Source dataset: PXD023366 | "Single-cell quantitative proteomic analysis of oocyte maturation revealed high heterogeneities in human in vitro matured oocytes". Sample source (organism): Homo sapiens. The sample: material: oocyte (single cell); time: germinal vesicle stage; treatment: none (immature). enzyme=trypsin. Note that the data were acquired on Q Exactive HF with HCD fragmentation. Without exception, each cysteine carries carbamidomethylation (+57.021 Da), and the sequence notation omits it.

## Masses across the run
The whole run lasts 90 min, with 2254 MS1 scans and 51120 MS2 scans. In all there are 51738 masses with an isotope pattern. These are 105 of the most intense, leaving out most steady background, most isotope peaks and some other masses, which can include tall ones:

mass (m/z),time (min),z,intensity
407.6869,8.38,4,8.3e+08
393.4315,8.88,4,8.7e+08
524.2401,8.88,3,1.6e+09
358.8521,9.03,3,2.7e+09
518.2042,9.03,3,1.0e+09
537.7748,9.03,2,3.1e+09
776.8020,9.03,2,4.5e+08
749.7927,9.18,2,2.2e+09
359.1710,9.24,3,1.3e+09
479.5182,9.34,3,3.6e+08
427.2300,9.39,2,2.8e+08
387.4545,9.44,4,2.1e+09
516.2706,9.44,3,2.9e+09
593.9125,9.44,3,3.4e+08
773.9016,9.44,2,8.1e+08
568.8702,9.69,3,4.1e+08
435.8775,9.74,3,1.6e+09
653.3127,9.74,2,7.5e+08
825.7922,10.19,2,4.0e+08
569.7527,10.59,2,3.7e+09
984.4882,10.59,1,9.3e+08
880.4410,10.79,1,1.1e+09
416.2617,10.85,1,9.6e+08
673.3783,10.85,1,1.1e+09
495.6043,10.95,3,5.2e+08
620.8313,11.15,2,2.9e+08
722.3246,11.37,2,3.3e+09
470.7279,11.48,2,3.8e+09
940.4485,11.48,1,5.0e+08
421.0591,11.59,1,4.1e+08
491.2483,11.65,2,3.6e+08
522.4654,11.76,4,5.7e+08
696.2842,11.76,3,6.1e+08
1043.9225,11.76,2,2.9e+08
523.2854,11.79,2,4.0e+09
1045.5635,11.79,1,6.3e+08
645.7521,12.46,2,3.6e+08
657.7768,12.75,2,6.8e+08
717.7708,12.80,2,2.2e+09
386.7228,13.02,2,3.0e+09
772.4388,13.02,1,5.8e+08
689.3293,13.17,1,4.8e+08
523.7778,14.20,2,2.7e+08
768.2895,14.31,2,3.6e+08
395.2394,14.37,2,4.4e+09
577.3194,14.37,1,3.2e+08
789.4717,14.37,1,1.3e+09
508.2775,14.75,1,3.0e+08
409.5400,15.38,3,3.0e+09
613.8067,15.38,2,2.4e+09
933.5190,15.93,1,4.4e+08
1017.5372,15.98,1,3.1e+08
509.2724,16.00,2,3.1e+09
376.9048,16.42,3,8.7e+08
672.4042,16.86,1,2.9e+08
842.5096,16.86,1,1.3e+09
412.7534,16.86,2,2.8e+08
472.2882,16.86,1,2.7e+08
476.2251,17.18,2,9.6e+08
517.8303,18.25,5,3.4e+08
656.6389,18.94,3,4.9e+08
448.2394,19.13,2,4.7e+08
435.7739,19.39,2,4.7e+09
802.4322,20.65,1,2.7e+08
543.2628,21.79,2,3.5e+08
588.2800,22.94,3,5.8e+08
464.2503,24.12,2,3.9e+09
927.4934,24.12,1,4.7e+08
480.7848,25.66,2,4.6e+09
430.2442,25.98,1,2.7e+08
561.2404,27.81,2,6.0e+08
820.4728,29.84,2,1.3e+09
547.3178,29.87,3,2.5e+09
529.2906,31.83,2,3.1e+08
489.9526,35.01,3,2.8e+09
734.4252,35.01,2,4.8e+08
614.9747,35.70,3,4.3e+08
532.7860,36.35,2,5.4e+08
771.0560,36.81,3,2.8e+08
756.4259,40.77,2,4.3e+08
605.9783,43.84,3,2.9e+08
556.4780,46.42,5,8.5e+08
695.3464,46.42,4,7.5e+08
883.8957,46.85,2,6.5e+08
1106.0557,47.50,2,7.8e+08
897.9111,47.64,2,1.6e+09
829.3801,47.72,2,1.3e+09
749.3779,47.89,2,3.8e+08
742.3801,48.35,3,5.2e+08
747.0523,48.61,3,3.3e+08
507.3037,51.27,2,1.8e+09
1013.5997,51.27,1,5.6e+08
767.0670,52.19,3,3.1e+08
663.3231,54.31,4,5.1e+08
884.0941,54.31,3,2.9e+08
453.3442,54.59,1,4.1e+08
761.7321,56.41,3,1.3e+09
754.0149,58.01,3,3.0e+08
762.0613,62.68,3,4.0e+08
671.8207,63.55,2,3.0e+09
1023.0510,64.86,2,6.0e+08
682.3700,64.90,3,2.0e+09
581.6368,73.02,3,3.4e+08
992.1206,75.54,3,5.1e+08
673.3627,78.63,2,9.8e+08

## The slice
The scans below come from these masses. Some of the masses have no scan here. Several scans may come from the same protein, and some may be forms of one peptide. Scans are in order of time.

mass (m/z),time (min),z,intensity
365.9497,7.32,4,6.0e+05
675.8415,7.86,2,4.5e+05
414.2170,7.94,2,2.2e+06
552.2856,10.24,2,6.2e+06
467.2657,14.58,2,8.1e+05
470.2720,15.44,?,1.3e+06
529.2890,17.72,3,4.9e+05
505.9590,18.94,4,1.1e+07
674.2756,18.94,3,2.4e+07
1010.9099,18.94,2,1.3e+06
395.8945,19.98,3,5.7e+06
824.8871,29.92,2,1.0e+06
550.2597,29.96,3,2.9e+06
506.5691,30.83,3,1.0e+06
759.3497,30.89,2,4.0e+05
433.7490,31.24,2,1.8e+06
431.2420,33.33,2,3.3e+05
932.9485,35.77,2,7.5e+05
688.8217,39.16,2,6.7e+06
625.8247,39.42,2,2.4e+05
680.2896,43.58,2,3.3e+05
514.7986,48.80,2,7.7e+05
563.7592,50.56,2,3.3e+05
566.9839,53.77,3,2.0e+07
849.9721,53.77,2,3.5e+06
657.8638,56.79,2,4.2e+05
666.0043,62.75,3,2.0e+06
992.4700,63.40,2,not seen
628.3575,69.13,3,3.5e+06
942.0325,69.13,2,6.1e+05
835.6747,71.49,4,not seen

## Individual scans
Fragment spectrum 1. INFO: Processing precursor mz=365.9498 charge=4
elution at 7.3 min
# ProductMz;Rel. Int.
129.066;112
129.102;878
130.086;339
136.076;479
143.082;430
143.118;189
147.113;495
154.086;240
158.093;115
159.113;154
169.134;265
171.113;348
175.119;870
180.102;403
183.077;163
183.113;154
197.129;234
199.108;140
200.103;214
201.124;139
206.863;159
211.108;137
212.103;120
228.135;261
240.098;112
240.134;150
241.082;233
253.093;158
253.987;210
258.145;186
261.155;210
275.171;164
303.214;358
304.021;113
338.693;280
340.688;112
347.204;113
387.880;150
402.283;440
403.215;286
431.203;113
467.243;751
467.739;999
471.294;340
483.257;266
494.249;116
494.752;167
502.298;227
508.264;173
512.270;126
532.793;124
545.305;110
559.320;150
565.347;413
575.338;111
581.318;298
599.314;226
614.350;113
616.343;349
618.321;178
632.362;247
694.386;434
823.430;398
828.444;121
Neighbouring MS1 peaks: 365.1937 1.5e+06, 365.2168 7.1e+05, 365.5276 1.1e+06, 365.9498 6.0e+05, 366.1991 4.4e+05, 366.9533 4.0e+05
Marked peaks: 147.113 y1 +K, 275.171 y3 +GA, 828.444 y7, 483.257 y8++ +H, 532.793 y9++ +V, 581.318 y10++ +P, 387.880 y10+++, 340.688 y12++++ +PT, 199.108 b2 +TP, 129.102 y1-H2O, 130.086 y1-NH3, 201.124 y2-NH3, 258.145 y3-NH3, 171.113 a2, 136.076 immonium Y
Possible peptides:
- TPTPVHYRPHGAK | 99%

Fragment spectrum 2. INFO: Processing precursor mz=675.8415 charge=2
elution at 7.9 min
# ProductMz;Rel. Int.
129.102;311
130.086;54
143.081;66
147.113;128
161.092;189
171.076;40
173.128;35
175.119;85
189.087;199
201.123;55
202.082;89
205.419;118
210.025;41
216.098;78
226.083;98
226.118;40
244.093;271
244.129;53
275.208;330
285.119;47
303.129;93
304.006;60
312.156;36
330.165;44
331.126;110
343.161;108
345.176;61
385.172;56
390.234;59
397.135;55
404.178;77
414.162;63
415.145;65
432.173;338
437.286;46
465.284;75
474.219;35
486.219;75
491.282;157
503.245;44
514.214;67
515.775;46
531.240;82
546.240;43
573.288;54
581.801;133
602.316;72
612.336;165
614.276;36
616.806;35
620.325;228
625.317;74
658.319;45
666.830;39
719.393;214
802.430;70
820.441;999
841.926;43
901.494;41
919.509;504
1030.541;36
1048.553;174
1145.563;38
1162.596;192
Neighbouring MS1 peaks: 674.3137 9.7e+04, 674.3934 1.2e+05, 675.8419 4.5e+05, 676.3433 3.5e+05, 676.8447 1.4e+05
Marked peaks: 147.113 y1 +K, 275.208 y2 +K, 390.234 y3 +D, 491.282 y4 +T, 620.325 y5 +E, 719.393 y6 +V, 820.441 y7 +T, 919.509 y8 +V, 1048.553 y9 +E, 1162.596 y10 +N, 581.801 y10++, 625.317 y11++ +S, 189.087 b2 +TS, 303.129 b3 +N, 432.173 b4 +E, 531.240 b5 +V, 129.102 y1-H2O, 130.086 y1-NH3, 602.316 y5-H2O, 802.430 y7-H2O, 901.494 y8-H2O, 1030.541 y9-H2O, 515.775 y9-H2O++, 1145.563 y10-NH3, 573.288 y10-NH3++, 616.806 y11-NH3++, 171.076 b2-H2O, 285.119 b3-H2O, 414.162 b4-H2O, 415.145 b4-NH3, 514.214 b5-NH3, 614.276 b6-H2O, 161.092 a2, 404.178 a4, 503.245 a5, 666.830 precursor-H2O++, 173.128 int VT-CO, 201.123 int VT, 202.082 int SN, 216.098 int NE-CO, 226.083 int NE-H2O, 244.093 int NE, 244.129 int DK, 312.156 int EVT-H2O, 330.165 int EVT, 331.126 int SNE, 343.161 int NEV, 345.176 int TDK, 474.219 int ETDK
Possible peptides:
- TSNEVTVETDKK | 99%

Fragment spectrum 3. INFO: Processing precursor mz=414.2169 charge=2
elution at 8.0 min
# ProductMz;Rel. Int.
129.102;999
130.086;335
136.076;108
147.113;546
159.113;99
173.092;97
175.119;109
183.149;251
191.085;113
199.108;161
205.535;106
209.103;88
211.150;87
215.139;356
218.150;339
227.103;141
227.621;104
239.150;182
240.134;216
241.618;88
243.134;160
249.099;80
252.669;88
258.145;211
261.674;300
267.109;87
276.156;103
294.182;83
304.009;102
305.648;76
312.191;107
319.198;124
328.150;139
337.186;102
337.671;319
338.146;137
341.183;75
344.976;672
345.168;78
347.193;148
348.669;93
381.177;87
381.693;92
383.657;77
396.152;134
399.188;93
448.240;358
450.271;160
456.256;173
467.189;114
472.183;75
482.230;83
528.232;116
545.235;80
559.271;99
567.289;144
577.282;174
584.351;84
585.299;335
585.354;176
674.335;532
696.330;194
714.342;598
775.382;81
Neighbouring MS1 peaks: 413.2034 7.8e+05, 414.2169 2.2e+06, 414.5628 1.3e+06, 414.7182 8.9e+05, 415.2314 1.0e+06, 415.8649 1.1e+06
Marked peaks: 147.113 y1 +K, 319.198 y3 +AT, 456.256 y4 +H, 585.299 y5 +E, 714.342 y6 +E, 243.134 b2 +IE, 129.102 y1-H2O, 130.086 y1-NH3, 567.289 y5-H2O, 696.330 y6-H2O, 348.669 y6-H2O++, 215.139 a2, 338.146 int EHA, 396.152 int EEH, 467.189 int EEHA
Possible peptides:
- IEEHATK | 98%

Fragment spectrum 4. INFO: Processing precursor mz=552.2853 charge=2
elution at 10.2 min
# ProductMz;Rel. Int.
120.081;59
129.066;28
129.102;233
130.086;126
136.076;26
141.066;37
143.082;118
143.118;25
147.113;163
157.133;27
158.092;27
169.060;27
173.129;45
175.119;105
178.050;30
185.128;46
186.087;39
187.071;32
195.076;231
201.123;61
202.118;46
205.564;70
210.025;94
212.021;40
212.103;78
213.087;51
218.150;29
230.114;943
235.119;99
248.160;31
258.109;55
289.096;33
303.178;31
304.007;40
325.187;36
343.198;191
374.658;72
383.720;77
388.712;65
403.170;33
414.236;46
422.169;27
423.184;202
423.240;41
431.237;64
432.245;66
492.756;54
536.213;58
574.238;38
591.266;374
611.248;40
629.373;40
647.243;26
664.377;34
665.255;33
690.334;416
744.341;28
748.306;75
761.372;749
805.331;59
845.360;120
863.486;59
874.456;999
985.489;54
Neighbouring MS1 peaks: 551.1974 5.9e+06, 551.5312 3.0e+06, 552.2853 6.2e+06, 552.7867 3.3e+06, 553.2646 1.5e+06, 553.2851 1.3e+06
Marked peaks: 175.119 y1 +R, 303.178 y2 +Q, 431.237 y3 +Q, 591.266 y4 +C, 690.334 y5 +V, 761.372 y6 +A, 874.456 y7 +L, 230.114 b2 +TQ, 343.198 b3 +L, 414.236 b4 +A, 158.092 y1-NH3, 574.238 y4-NH3, 744.341 y6-NH3, 985.489 y8-NH3, 212.103 b2-H2O, 213.087 b2-NH3, 325.187 b3-H2O, 202.118 a2, 157.133 int LA-CO, 185.128 int LA, 289.096 int CQ
Possible peptides:
- TQLAVCQQR | 99%

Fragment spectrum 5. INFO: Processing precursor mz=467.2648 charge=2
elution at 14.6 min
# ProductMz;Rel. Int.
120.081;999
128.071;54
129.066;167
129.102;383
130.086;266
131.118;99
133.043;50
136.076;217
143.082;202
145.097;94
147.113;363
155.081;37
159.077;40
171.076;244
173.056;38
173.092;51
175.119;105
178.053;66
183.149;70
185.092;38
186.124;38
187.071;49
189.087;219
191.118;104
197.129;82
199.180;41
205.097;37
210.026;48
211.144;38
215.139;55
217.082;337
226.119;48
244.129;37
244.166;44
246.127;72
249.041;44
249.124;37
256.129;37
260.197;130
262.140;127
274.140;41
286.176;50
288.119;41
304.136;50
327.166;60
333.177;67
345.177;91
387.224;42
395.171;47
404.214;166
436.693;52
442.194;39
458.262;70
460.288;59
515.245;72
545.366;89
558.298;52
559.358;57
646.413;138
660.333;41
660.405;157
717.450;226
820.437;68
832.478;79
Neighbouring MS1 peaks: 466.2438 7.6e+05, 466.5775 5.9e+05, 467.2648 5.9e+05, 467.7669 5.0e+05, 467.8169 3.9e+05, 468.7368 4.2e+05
Marked peaks: 147.113 y1 +K, 260.197 y2 +I, 545.366 y5 +TAI, 646.413 y6 +T, 717.450 y7 +A, 832.478 y8 +D, 217.082 b2 +TD, 288.119 b3 +A, 129.102 y1-H2O, 130.086 y1-NH3, 189.087 a2, 458.262 precursor-H2O++, 256.129 int ATT-H2O, 274.140 int ATT, 286.176 int TAI, 345.177 int ATTA, 387.224 int TTAI
Possible peptides:
- TDATTAIIK | 99%

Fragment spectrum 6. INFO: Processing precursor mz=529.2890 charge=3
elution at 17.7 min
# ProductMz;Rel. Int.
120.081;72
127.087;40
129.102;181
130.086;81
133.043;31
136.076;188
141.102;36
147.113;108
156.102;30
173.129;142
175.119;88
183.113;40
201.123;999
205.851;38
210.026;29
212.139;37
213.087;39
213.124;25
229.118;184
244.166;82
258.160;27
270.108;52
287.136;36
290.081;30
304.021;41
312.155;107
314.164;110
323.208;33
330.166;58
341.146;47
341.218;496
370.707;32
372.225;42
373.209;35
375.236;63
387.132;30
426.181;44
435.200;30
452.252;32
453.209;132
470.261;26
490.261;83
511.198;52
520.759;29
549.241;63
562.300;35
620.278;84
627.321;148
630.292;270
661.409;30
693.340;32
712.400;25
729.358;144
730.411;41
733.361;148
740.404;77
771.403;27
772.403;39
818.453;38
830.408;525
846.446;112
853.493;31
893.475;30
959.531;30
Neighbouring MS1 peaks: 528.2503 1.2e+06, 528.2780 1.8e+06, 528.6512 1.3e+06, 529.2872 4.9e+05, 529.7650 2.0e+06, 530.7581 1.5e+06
Marked peaks: 175.119 y1 +R, 375.236 y3 +TV, 490.261 y4 +D, 627.321 y5 +H, 314.164 y5++, 740.404 y6 +I, 370.707 y6++, 853.493 y7 +L, 549.241 b4, 620.278 b5 +A, 733.361 b6 +L, 846.446 b7 +L, 959.531 b8 +I, 818.453 a7, 453.209 int HDTV, 136.076 immonium Y
Possible peptides:
- RYNDALLIHDTVR | 99%
Probably co-isolated: DITVCEPPK/2 at m/z 529.77, with 147.113 y1, 229.118 b2, 244.166 y2, 330.166 b3, 341.218 y3, 470.261 y4, 630.292 y5, 729.358 y6, 830.408 y7

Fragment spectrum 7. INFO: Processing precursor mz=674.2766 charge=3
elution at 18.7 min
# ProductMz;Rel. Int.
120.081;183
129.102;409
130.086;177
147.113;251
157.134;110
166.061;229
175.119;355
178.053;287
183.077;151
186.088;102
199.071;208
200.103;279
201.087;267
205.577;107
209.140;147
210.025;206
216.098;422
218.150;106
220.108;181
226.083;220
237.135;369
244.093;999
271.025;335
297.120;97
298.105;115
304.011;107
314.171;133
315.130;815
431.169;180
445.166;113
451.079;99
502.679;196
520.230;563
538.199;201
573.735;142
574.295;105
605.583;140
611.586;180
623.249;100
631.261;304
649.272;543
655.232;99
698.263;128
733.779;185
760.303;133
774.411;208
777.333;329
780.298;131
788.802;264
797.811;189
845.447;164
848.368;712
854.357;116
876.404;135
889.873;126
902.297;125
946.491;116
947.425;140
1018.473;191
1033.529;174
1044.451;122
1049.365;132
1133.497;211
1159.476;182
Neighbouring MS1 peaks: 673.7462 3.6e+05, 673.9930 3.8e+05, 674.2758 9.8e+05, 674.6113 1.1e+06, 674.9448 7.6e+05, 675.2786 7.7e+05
Marked peaks: 175.119 y1 +R, 520.230 y4 +GQC, 649.272 y5 +E, 777.333 y6 +Q, 848.368 y7 +A, 1018.473 y9 +AV, 244.093 b2 +NE, 315.130 b3 +A, 631.261 y5-H2O, 760.303 y6-NH3, 226.083 b2-H2O, 297.120 b3-H2O, 298.105 b3-NH3, 216.098 a2, 183.077 int EA-H2O, 186.088 int GQ, 200.103 int QA, 201.087 int EA, 314.171 int EAI
Possible peptides:
- NEAIQAAHDAVAQEGQCR, carrying an iron(III) ion in place of three protons (+52.911 Da) at an undetermined site | 90%

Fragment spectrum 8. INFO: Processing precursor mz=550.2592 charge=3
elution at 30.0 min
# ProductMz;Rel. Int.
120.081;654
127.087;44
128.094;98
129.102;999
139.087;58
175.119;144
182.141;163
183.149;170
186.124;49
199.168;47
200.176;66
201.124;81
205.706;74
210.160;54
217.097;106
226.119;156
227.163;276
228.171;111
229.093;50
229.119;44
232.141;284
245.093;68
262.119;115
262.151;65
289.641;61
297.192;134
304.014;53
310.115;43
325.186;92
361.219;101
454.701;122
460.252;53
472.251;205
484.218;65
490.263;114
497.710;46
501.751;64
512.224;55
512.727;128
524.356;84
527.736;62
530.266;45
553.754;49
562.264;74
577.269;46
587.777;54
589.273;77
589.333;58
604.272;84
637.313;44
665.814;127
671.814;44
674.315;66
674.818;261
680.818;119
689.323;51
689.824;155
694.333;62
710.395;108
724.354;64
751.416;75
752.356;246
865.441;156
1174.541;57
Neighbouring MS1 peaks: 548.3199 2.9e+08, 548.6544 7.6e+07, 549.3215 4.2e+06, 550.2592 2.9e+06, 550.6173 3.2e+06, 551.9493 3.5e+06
Marked peaks: 175.119 y1 +R, 232.141 y2 +G, 460.252 y4 +LD, 752.356 y6 +YE, 865.441 y7 +L, 501.751 y8++ +H, 530.266 y9++ +G, 1174.541 y10 +D, 587.777 y10++, 637.313 y11++ +V, 694.333 y12++ +N, 262.119 b2 +FN, 245.093 b2-NH3, 310.115 int DGH, 120.081 immonium F
Possible peptides:
- FNNVDGHLYELDGR | 90%

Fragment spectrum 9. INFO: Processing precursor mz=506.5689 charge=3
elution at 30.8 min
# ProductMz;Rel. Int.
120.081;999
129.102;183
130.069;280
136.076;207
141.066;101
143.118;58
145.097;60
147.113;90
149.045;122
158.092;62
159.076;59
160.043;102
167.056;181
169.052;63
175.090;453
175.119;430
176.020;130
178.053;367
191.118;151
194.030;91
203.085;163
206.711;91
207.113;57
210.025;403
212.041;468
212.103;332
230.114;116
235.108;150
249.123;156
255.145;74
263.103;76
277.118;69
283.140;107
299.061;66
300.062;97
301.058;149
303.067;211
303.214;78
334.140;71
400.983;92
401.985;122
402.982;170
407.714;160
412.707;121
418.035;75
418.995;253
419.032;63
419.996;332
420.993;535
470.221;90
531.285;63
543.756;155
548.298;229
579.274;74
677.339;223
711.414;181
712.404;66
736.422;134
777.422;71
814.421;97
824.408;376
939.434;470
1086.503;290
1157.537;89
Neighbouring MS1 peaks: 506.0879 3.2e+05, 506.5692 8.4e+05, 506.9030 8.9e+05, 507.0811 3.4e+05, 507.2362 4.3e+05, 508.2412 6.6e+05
Marked peaks: 175.119 y1 +R, 303.214 y2 +K, 548.298 y4 +NM, 677.339 y5 +E, 824.408 y6 +F, 412.707 y6++, 939.434 y7 +D, 470.221 y7++, 1086.503 y8 +F, 543.756 y8++, 1157.537 y9 +A, 579.274 y9++, 203.085 b2 +MA, 158.092 y1-NH3, 175.090 a2, 212.103 int AGT-H2O, 230.114 int AGT, 334.140 int AFD, 120.081 immonium F
Possible peptides:
- MAGTAFDFENMKR | 99%

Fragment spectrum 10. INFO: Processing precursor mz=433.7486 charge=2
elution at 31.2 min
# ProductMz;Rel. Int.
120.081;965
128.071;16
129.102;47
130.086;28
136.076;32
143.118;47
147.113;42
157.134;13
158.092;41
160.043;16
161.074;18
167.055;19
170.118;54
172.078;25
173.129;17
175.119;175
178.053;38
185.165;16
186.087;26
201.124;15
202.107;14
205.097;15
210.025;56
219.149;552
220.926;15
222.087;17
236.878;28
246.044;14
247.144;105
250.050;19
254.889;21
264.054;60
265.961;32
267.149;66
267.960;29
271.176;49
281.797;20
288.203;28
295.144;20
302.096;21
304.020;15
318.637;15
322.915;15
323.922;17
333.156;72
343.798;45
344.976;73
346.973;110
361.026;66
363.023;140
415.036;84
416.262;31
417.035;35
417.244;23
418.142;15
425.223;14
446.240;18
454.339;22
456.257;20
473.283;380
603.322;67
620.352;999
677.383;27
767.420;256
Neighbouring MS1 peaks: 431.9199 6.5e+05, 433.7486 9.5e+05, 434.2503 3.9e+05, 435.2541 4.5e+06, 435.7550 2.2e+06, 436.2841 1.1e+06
Marked peaks: 175.119 y1 +R, 288.203 y2 +L, 416.262 y3 +Q, 473.283 y4 +G, 620.352 y5 +F, 767.420 y6 +F, 247.144 b2 +VF, 158.092 y1-NH3, 271.176 y2-NH3, 456.257 y4-NH3, 603.322 y5-NH3, 219.149 a2, 186.087 int GQ, 205.097 int FG, 267.149 int FF-CO, 295.144 int FF, 333.156 int FGQ, 446.240 int FGQL, 120.081 immonium F
Possible peptides:
- VFFGQLR | 99%

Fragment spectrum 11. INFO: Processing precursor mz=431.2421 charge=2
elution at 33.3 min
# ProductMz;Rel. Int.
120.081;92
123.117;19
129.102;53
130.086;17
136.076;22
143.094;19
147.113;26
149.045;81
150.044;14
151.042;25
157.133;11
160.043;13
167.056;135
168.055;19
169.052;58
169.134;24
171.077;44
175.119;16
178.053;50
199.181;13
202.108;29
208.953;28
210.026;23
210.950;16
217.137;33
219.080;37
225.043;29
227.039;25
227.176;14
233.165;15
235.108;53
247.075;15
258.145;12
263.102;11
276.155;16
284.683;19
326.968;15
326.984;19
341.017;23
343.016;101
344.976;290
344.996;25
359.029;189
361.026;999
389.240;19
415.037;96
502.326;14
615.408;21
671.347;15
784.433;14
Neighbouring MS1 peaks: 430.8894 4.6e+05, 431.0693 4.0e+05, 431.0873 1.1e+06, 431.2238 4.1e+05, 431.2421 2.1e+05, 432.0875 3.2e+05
Marked peaks: 147.113 y1 +K, 276.155 y2 +E, 389.240 y3 +L, 502.326 y4 +I, 615.408 y5 +I, 247.075 b2 +DM, 129.102 y1-H2O, 130.086 y1-NH3, 258.145 y2-H2O, 219.080 a2
Possible peptides:
- DMIILEK | 90%

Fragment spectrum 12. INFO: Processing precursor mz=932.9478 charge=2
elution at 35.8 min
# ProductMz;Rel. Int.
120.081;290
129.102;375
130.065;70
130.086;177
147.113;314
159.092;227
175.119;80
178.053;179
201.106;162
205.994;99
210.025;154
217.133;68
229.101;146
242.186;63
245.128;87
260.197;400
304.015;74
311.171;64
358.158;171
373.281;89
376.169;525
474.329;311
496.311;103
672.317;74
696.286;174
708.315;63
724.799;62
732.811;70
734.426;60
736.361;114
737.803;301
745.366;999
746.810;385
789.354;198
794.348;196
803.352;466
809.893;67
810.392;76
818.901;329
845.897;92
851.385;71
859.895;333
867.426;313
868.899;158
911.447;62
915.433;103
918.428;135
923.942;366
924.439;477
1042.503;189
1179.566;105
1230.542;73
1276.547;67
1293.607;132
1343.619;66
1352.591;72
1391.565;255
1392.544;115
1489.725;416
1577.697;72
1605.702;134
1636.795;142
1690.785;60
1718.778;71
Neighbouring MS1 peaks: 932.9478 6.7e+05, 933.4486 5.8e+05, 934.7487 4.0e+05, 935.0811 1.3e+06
Marked peaks: 147.113 y1 +K, 260.197 y2 +L, 373.281 y3 +L, 474.329 y4 +T, 1042.503 y10, 1179.566 y11 +H, 1293.607 y12 +N, 1489.725 y14 +PV, 745.366 y14++, 1636.795 y15 +F, 818.901 y15++, 867.426 y16++ +P, 229.101 b2 +MP, 376.169 b3 +F, 1276.547 b12, 1391.565 b13 +D, 696.286 b13++, 746.810 b14++ +T, 1605.702 b15 +L, 803.352 b15++, 1718.778 b16 +L, 859.895 b16++, 129.102 y1-H2O, 130.086 y1-NH3, 242.186 y2-H2O, 810.392 y7-NH3, 736.361 y14-H2O++, 809.893 y15-H2O++, 358.158 b3-H2O, 737.803 b14-H2O++, 794.348 b15-H2O++, 851.385 b16-NH3++, 201.106 a2, 1577.697 a15, 1690.785 a16, 923.942 precursor-H2O++, 924.439 precursor-NH3++, 217.133 int PF-CO, 245.128 int PF, 311.171 int PVN, 120.081 immonium F
Possible peptides:
- MPFPVNHGASSEDTLLK and a sodium ion in place of a proton (+21.982 Da), position not fixed by the fragments | 90%

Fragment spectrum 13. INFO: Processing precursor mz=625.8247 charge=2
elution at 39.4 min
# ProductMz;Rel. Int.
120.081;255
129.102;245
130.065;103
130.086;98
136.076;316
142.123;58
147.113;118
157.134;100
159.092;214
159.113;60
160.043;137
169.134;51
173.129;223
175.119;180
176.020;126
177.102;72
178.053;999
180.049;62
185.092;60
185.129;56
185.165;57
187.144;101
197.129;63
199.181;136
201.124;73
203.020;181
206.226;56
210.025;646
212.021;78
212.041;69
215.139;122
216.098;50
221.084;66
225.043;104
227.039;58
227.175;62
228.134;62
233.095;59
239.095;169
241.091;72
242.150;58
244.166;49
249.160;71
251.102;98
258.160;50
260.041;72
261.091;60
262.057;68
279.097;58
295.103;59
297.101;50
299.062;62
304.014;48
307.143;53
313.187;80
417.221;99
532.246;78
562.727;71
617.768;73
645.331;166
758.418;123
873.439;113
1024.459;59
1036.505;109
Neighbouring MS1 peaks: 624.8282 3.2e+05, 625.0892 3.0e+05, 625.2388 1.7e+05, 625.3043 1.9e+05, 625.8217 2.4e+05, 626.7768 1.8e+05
Marked peaks: 175.119 y1 +R, 417.221 y3 +QN, 532.246 y4 +D, 645.331 y5 +L, 758.418 y6 +I, 873.439 y7 +D, 1036.505 y8 +Y, 215.139 b2 +LT, 197.129 b2-H2O, 187.144 a2, 136.076 immonium Y
Possible peptides:
- LTYDILDQNR | 99%

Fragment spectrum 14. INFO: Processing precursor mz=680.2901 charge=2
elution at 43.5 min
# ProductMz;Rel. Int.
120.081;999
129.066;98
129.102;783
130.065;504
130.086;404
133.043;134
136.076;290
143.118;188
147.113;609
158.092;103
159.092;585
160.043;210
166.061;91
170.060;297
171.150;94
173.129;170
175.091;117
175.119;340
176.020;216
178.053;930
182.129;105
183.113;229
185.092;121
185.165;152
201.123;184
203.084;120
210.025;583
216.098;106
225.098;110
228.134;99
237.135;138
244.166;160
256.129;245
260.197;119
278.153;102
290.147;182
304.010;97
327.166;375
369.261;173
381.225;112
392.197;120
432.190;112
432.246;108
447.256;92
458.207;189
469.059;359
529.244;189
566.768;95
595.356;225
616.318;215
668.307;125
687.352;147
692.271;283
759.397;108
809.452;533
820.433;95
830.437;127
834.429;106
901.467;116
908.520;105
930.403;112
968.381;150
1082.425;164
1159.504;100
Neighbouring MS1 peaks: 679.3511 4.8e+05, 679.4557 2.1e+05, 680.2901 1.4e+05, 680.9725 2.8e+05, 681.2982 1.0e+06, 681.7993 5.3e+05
Marked peaks: 147.113 y1 +K, 278.153 y2 +M, 392.197 y3 +N, 668.307 y5 +FE, 930.403 y7 +FD, 692.271 b7, 968.381 b9 +FE, 1082.425 b10 +N, 129.102 y1-H2O, 130.086 y1-NH3, 120.081 immonium F
Possible peptides:
- M(ox)AGT(-h2o)AFDFENMK | 30%

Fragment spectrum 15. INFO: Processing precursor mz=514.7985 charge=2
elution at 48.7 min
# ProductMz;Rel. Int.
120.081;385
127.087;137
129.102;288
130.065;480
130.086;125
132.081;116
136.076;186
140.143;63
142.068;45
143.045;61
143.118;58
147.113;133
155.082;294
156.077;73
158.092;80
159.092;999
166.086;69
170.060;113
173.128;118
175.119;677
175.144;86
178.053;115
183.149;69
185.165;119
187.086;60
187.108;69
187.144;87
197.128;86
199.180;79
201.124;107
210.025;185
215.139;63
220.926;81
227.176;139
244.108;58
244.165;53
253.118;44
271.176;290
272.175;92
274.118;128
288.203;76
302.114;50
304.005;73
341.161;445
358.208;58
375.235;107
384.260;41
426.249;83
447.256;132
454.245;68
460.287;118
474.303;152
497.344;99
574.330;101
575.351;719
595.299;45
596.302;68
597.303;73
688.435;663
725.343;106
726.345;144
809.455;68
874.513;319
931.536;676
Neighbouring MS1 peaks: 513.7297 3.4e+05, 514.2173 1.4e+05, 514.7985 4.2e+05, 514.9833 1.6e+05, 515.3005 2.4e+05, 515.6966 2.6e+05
Marked peaks: 175.119 y1 +R, 288.203 y2 +L, 375.235 y3 +S, 474.303 y4 +V, 575.351 y5 +T, 688.435 y6 +L, 874.513 y7 +W, 931.536 y8 +G, 155.082 b2 +PG, 341.161 b3 +W, 454.245 b4 +L, 158.092 y1-NH3, 271.176 y2-NH3, 358.208 y3-NH3, 127.087 a2, 426.249 a4, 173.128 int TV-CO, 187.108 int VS, 187.144 int LT-CO, 197.128 int LT-H2O, 201.124 int TV, 215.139 int LT, 244.108 int GW, 159.092 immonium W
Possible peptides:
- PGWLTVSLR | 99%

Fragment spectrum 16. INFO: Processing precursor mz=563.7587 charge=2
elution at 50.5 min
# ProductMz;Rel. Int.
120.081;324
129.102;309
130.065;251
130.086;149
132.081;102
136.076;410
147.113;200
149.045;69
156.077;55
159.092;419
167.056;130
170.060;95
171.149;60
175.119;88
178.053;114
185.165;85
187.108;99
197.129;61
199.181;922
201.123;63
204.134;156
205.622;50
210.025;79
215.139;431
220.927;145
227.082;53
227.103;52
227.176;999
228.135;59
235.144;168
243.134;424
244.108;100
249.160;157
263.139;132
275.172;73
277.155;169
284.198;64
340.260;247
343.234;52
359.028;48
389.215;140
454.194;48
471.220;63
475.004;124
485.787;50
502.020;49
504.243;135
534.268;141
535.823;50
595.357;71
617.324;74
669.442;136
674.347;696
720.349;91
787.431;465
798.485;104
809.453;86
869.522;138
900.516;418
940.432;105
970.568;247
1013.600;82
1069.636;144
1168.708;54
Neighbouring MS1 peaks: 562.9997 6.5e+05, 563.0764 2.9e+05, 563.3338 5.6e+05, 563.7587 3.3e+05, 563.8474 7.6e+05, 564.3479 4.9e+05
Marked peaks: 147.113 y1 +K, 204.134 y2 +G, 534.268 y5 +GSW, 720.349 y6 +W, 940.432 y8 +GY, 244.108 b2 +WG, 129.102 y1-H2O, 130.086 y1-NH3, 187.108 y2-NH3, 136.076 immonium Y, 159.092 immonium W
Possible peptides:
- WGYWGSWGK | 99%
Probably co-isolated: ILLLGLDNAGK/2 at m/z 563.85, with 227.176 b2, 275.172 y3, 340.260 b3, 389.215 y4, 504.243 y5, 617.324 y6, 674.347 y7, 787.431 y8, 900.516 y9, 1013.600 y10

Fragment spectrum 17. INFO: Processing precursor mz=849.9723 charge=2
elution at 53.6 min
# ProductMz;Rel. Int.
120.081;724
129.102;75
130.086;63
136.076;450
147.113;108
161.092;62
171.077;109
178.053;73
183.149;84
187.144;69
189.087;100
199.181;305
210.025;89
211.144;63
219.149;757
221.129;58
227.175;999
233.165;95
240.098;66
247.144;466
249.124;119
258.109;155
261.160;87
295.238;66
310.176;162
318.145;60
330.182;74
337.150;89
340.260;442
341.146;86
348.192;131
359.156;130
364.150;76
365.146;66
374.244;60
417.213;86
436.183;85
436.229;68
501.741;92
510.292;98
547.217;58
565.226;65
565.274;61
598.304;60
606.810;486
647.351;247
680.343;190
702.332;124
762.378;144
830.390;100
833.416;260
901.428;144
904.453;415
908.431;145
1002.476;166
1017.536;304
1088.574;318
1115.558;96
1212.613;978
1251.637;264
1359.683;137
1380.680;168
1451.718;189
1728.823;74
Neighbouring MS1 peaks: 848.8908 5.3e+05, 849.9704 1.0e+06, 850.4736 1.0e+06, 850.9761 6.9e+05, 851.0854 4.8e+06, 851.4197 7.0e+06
Marked peaks: 436.229 y3 +NFR, 565.274 y4 +E, 702.332 y5 +H, 830.390 y6 +Q, 901.428 y7 +A, 1002.476 y8 +T, 501.741 y8++, 1115.558 y9 +L, 1212.613 y10 +P, 606.810 y10++, 1359.683 y11 +F, 680.343 y11++, 227.175 b2 +LL, 340.260 b3 +L, 199.181 a2, 183.149 int PL-CO, 211.144 int PL, 233.165 int LF-CO, 261.160 int LF, 374.244 int LLF, 120.081 immonium F
Possible peptides:
- LLLFPLTAQHENFR | 99%

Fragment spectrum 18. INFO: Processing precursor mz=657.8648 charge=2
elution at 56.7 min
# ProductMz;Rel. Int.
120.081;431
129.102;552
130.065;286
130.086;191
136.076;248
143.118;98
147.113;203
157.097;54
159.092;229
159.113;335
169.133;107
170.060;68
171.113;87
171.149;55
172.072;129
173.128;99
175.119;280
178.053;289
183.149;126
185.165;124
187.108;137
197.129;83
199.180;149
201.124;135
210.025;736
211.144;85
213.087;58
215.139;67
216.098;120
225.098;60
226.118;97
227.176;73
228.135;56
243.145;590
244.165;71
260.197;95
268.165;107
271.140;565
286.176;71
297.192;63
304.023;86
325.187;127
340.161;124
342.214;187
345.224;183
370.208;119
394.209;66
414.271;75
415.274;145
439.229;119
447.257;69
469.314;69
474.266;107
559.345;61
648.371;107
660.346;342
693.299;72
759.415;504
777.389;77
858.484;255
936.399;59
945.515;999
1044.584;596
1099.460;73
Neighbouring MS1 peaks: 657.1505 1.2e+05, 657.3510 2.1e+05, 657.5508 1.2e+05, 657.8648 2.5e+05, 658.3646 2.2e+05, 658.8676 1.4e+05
Marked peaks: 175.119 y1 +R, 345.224 y3 +GL, 474.266 y4 +E, 660.346 y5 +W, 759.415 y6 +V, 858.484 y7 +V, 945.515 y8 +S, 1044.584 y9 +V, 172.072 b3 +GGG, 271.140 b4 +V, 370.208 b5 +V, 439.229 b6-H2O, 243.145 a4, 342.214 a5, 268.165 int VVS-H2O, 286.176 int VVS, 159.092 immonium W
Possible peptides:
- GGGVVSVVWEGLR | 99%

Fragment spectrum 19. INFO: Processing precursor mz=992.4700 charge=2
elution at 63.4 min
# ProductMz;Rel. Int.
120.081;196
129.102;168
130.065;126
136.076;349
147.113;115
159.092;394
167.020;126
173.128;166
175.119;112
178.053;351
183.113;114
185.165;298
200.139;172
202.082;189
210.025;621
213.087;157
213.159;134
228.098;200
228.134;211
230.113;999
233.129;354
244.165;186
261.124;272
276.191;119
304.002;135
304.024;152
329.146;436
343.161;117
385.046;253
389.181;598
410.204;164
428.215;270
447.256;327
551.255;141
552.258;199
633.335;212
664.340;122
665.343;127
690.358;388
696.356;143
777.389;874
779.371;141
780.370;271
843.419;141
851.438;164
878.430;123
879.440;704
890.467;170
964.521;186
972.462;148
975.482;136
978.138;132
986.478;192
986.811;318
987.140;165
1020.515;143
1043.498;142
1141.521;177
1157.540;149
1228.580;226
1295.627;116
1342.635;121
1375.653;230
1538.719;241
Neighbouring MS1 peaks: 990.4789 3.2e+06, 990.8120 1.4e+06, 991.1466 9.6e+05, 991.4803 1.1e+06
Marked peaks: 147.113 y1 +K, 696.356 y6, 843.419 y7 +F, 972.462 y8 +E, 1043.498 y9 +A, 1157.540 y10 +N, 1228.580 y11 +A, 1375.653 y12 +F, 1538.719 y13 +Y, 1141.521 b11, 129.102 y1-H2O, 228.098 b3-H2O, 329.146 b4-H2O, 428.215 b5-H2O, 410.204 int VYF, 120.081 immonium F, 136.076 immonium Y
Possible peptides:
- SSATVYFANAEFYSDALK | 99%

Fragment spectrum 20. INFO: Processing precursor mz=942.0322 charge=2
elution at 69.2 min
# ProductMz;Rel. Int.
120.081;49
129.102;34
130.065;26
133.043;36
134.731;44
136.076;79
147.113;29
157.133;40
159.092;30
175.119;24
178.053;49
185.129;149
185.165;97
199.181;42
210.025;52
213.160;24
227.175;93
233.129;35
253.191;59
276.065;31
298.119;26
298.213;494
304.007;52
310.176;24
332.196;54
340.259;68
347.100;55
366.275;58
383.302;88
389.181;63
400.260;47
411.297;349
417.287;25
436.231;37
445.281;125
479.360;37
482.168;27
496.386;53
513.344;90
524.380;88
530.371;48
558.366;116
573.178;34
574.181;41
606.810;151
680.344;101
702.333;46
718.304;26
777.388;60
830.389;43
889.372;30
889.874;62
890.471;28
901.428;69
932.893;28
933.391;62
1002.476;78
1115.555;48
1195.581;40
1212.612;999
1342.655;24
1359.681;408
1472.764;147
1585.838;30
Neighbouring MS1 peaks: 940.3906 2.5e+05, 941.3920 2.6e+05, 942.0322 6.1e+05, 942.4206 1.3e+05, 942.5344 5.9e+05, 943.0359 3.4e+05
Compared with scan 17, the neutral mass is about 184.12 Da heavier. Recurring here: scan 17's y6, y7, y8, y9, y10, y10++, y11 and y11++. Moved by the same mass: that scan's b2 to 411.297 (b4 here), b3 to 524.380 (b5 here).
Marked peaks: 175.119 y1 +R, 436.231 y3 +NF, 702.333 y5 +HE, 830.389 y6 +Q, 901.428 y7 +A, 1002.476 y8 +T, 1115.555 y9 +L, 1212.612 y10 +P, 606.810 y10++, 1359.681 y11 +F, 680.344 y11++, 1472.764 y12 +L, 1585.838 y13 +L, 185.129 b2 +AL, 298.213 b3 +L, 411.297 b4 +L, 524.380 b5 +L, 1195.581 y10-NH3, 1342.655 y11-NH3, 157.133 a2, 383.302 a4, 496.386 a5, 199.181 int LL-CO, 227.175 int LL, 340.259 int LLL, 120.081 immonium F
Possible peptides:
- ALLLLFPLTAQHENFR | 99%

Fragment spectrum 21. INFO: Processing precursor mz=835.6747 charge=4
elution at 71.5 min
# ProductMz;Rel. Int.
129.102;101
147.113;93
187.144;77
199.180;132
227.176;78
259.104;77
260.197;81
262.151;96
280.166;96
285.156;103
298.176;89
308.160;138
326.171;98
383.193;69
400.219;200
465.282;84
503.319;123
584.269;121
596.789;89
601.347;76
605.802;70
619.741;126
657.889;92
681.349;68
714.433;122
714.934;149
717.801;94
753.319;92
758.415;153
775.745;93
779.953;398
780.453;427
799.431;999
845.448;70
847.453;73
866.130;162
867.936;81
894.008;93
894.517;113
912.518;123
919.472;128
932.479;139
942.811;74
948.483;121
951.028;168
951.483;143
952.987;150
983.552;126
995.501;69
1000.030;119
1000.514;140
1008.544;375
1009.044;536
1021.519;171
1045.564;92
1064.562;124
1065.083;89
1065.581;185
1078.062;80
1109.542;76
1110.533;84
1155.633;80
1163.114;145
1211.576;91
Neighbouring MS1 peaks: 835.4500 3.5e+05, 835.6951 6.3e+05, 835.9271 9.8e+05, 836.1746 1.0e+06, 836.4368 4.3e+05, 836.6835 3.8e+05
Marked peaks: 147.113 y1 +K, 260.197 y2 +L, 503.319 y5 +GSV, 951.483 y9, 1064.562 y10 +L, 867.936 y16++, 1021.519 y19++ +HAV, 681.349 y19+++, 1078.062 y20++ +I, 1163.114 y22++ +GL, 775.745 y22+++, 866.130 y25+++ +GTI, 919.472 y26+++ +C, 948.483 y27+++ +S, 326.171 b3 +(pyro)-QTI, 383.193 b4 +G, 584.269 b6 +NS, 129.102 y1-H2O, 308.160 b3-H2O, 298.176 a3, 259.104 int GNS, 285.156 int IGN
Possible peptides:
- (pyro)-QTIGNSCGTIGLIHAVANNQDKLGFEDGSVLK | 90%

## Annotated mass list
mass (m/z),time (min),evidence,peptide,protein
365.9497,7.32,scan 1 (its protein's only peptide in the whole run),TPTPVHYRPHGAK,MRPL28 (rests on one peptide)
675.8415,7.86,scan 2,TSNEVTVETDKK,FAM114A2
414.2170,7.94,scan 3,IEEHATK,PDIA4
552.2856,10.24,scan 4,TQLAVCQQR,FKBP4
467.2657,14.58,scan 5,TDATTAIIK,HUWE1
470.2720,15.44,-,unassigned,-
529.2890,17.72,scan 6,RYNDALLIHDTVR,DHX58
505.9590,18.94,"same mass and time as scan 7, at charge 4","NEAIQAAHDAVAQEGQCR, carrying an iron(III) ion in place of three protons (+52.911 Da) at an undetermined site",UCHL1
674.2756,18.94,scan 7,"NEAIQAAHDAVAQEGQCR and an iron(III) ion in place of three protons (+52.911 Da), position not fixed by the fragments",UCHL1
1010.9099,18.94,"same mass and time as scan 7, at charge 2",NEAIQAAHDAVAQEGQCR with an iron(III) ion in place of three protons (+52.911 Da); the site is not settled,UCHL1
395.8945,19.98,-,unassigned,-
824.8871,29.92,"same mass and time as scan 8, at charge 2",FNNVDGHLYELDGR,UCHL1
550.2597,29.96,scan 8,FNNVDGHLYELDGR,UCHL1
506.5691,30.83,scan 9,MAGTAFDFENMKR,GDI1
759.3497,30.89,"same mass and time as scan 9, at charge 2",MAGTAFDFENMKR,GDI1
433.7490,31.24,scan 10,VFFGQLR,SYVN1
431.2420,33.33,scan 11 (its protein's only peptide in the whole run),DMIILEK,MCUR1 (rests on one peptide)
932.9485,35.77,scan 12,MPFPVNHGASSEDTLLK + a sodium ion in place of a proton (+21.982 Da) (site open),UCHL1
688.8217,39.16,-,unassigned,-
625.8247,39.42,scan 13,LTYDILDQNR,GSTM3
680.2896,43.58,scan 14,M(ox)AGT(-h2o)AFDFENMK (only a guess),"GDI1, if the peptide is right"
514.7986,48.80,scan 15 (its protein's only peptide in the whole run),PGWLTVSLR,DHCR24 (rests on one peptide)
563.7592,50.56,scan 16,WGYWGSWGK,FAM114A2
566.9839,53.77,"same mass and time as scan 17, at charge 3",LLLFPLTAQHENFR,UCHL1
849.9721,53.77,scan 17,LLLFPLTAQHENFR,UCHL1
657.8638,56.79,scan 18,GGGVVSVVWEGLR,PALM3
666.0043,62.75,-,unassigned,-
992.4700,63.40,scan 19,SSATVYFANAEFYSDALK,SLC26A6
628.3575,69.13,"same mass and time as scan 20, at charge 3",ALLLLFPLTAQHENFR,UCHL1
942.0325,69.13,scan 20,ALLLLFPLTAQHENFR,UCHL1
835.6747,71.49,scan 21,(pyro)-QTIGNSCGTIGLIHAVANNQDKLGFEDGSVLK,UCHL1

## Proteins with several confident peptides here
- Scans 2 and 16: 2 peptides of Protein FAM114A2 (FAM114A2, Q9NRY5). These scans cover residues 82-90 and 223-234 of its 505 residues.
- Scans 7, 8, 12, 17, 20 and 21: 6 peptides of Ubiquitin carboxyl-terminal hydrolase isozyme L1 (UCHL1, P09936). These scans cover residues 48-63, 84-115, 136-153 and 165-195 of its 223 residues.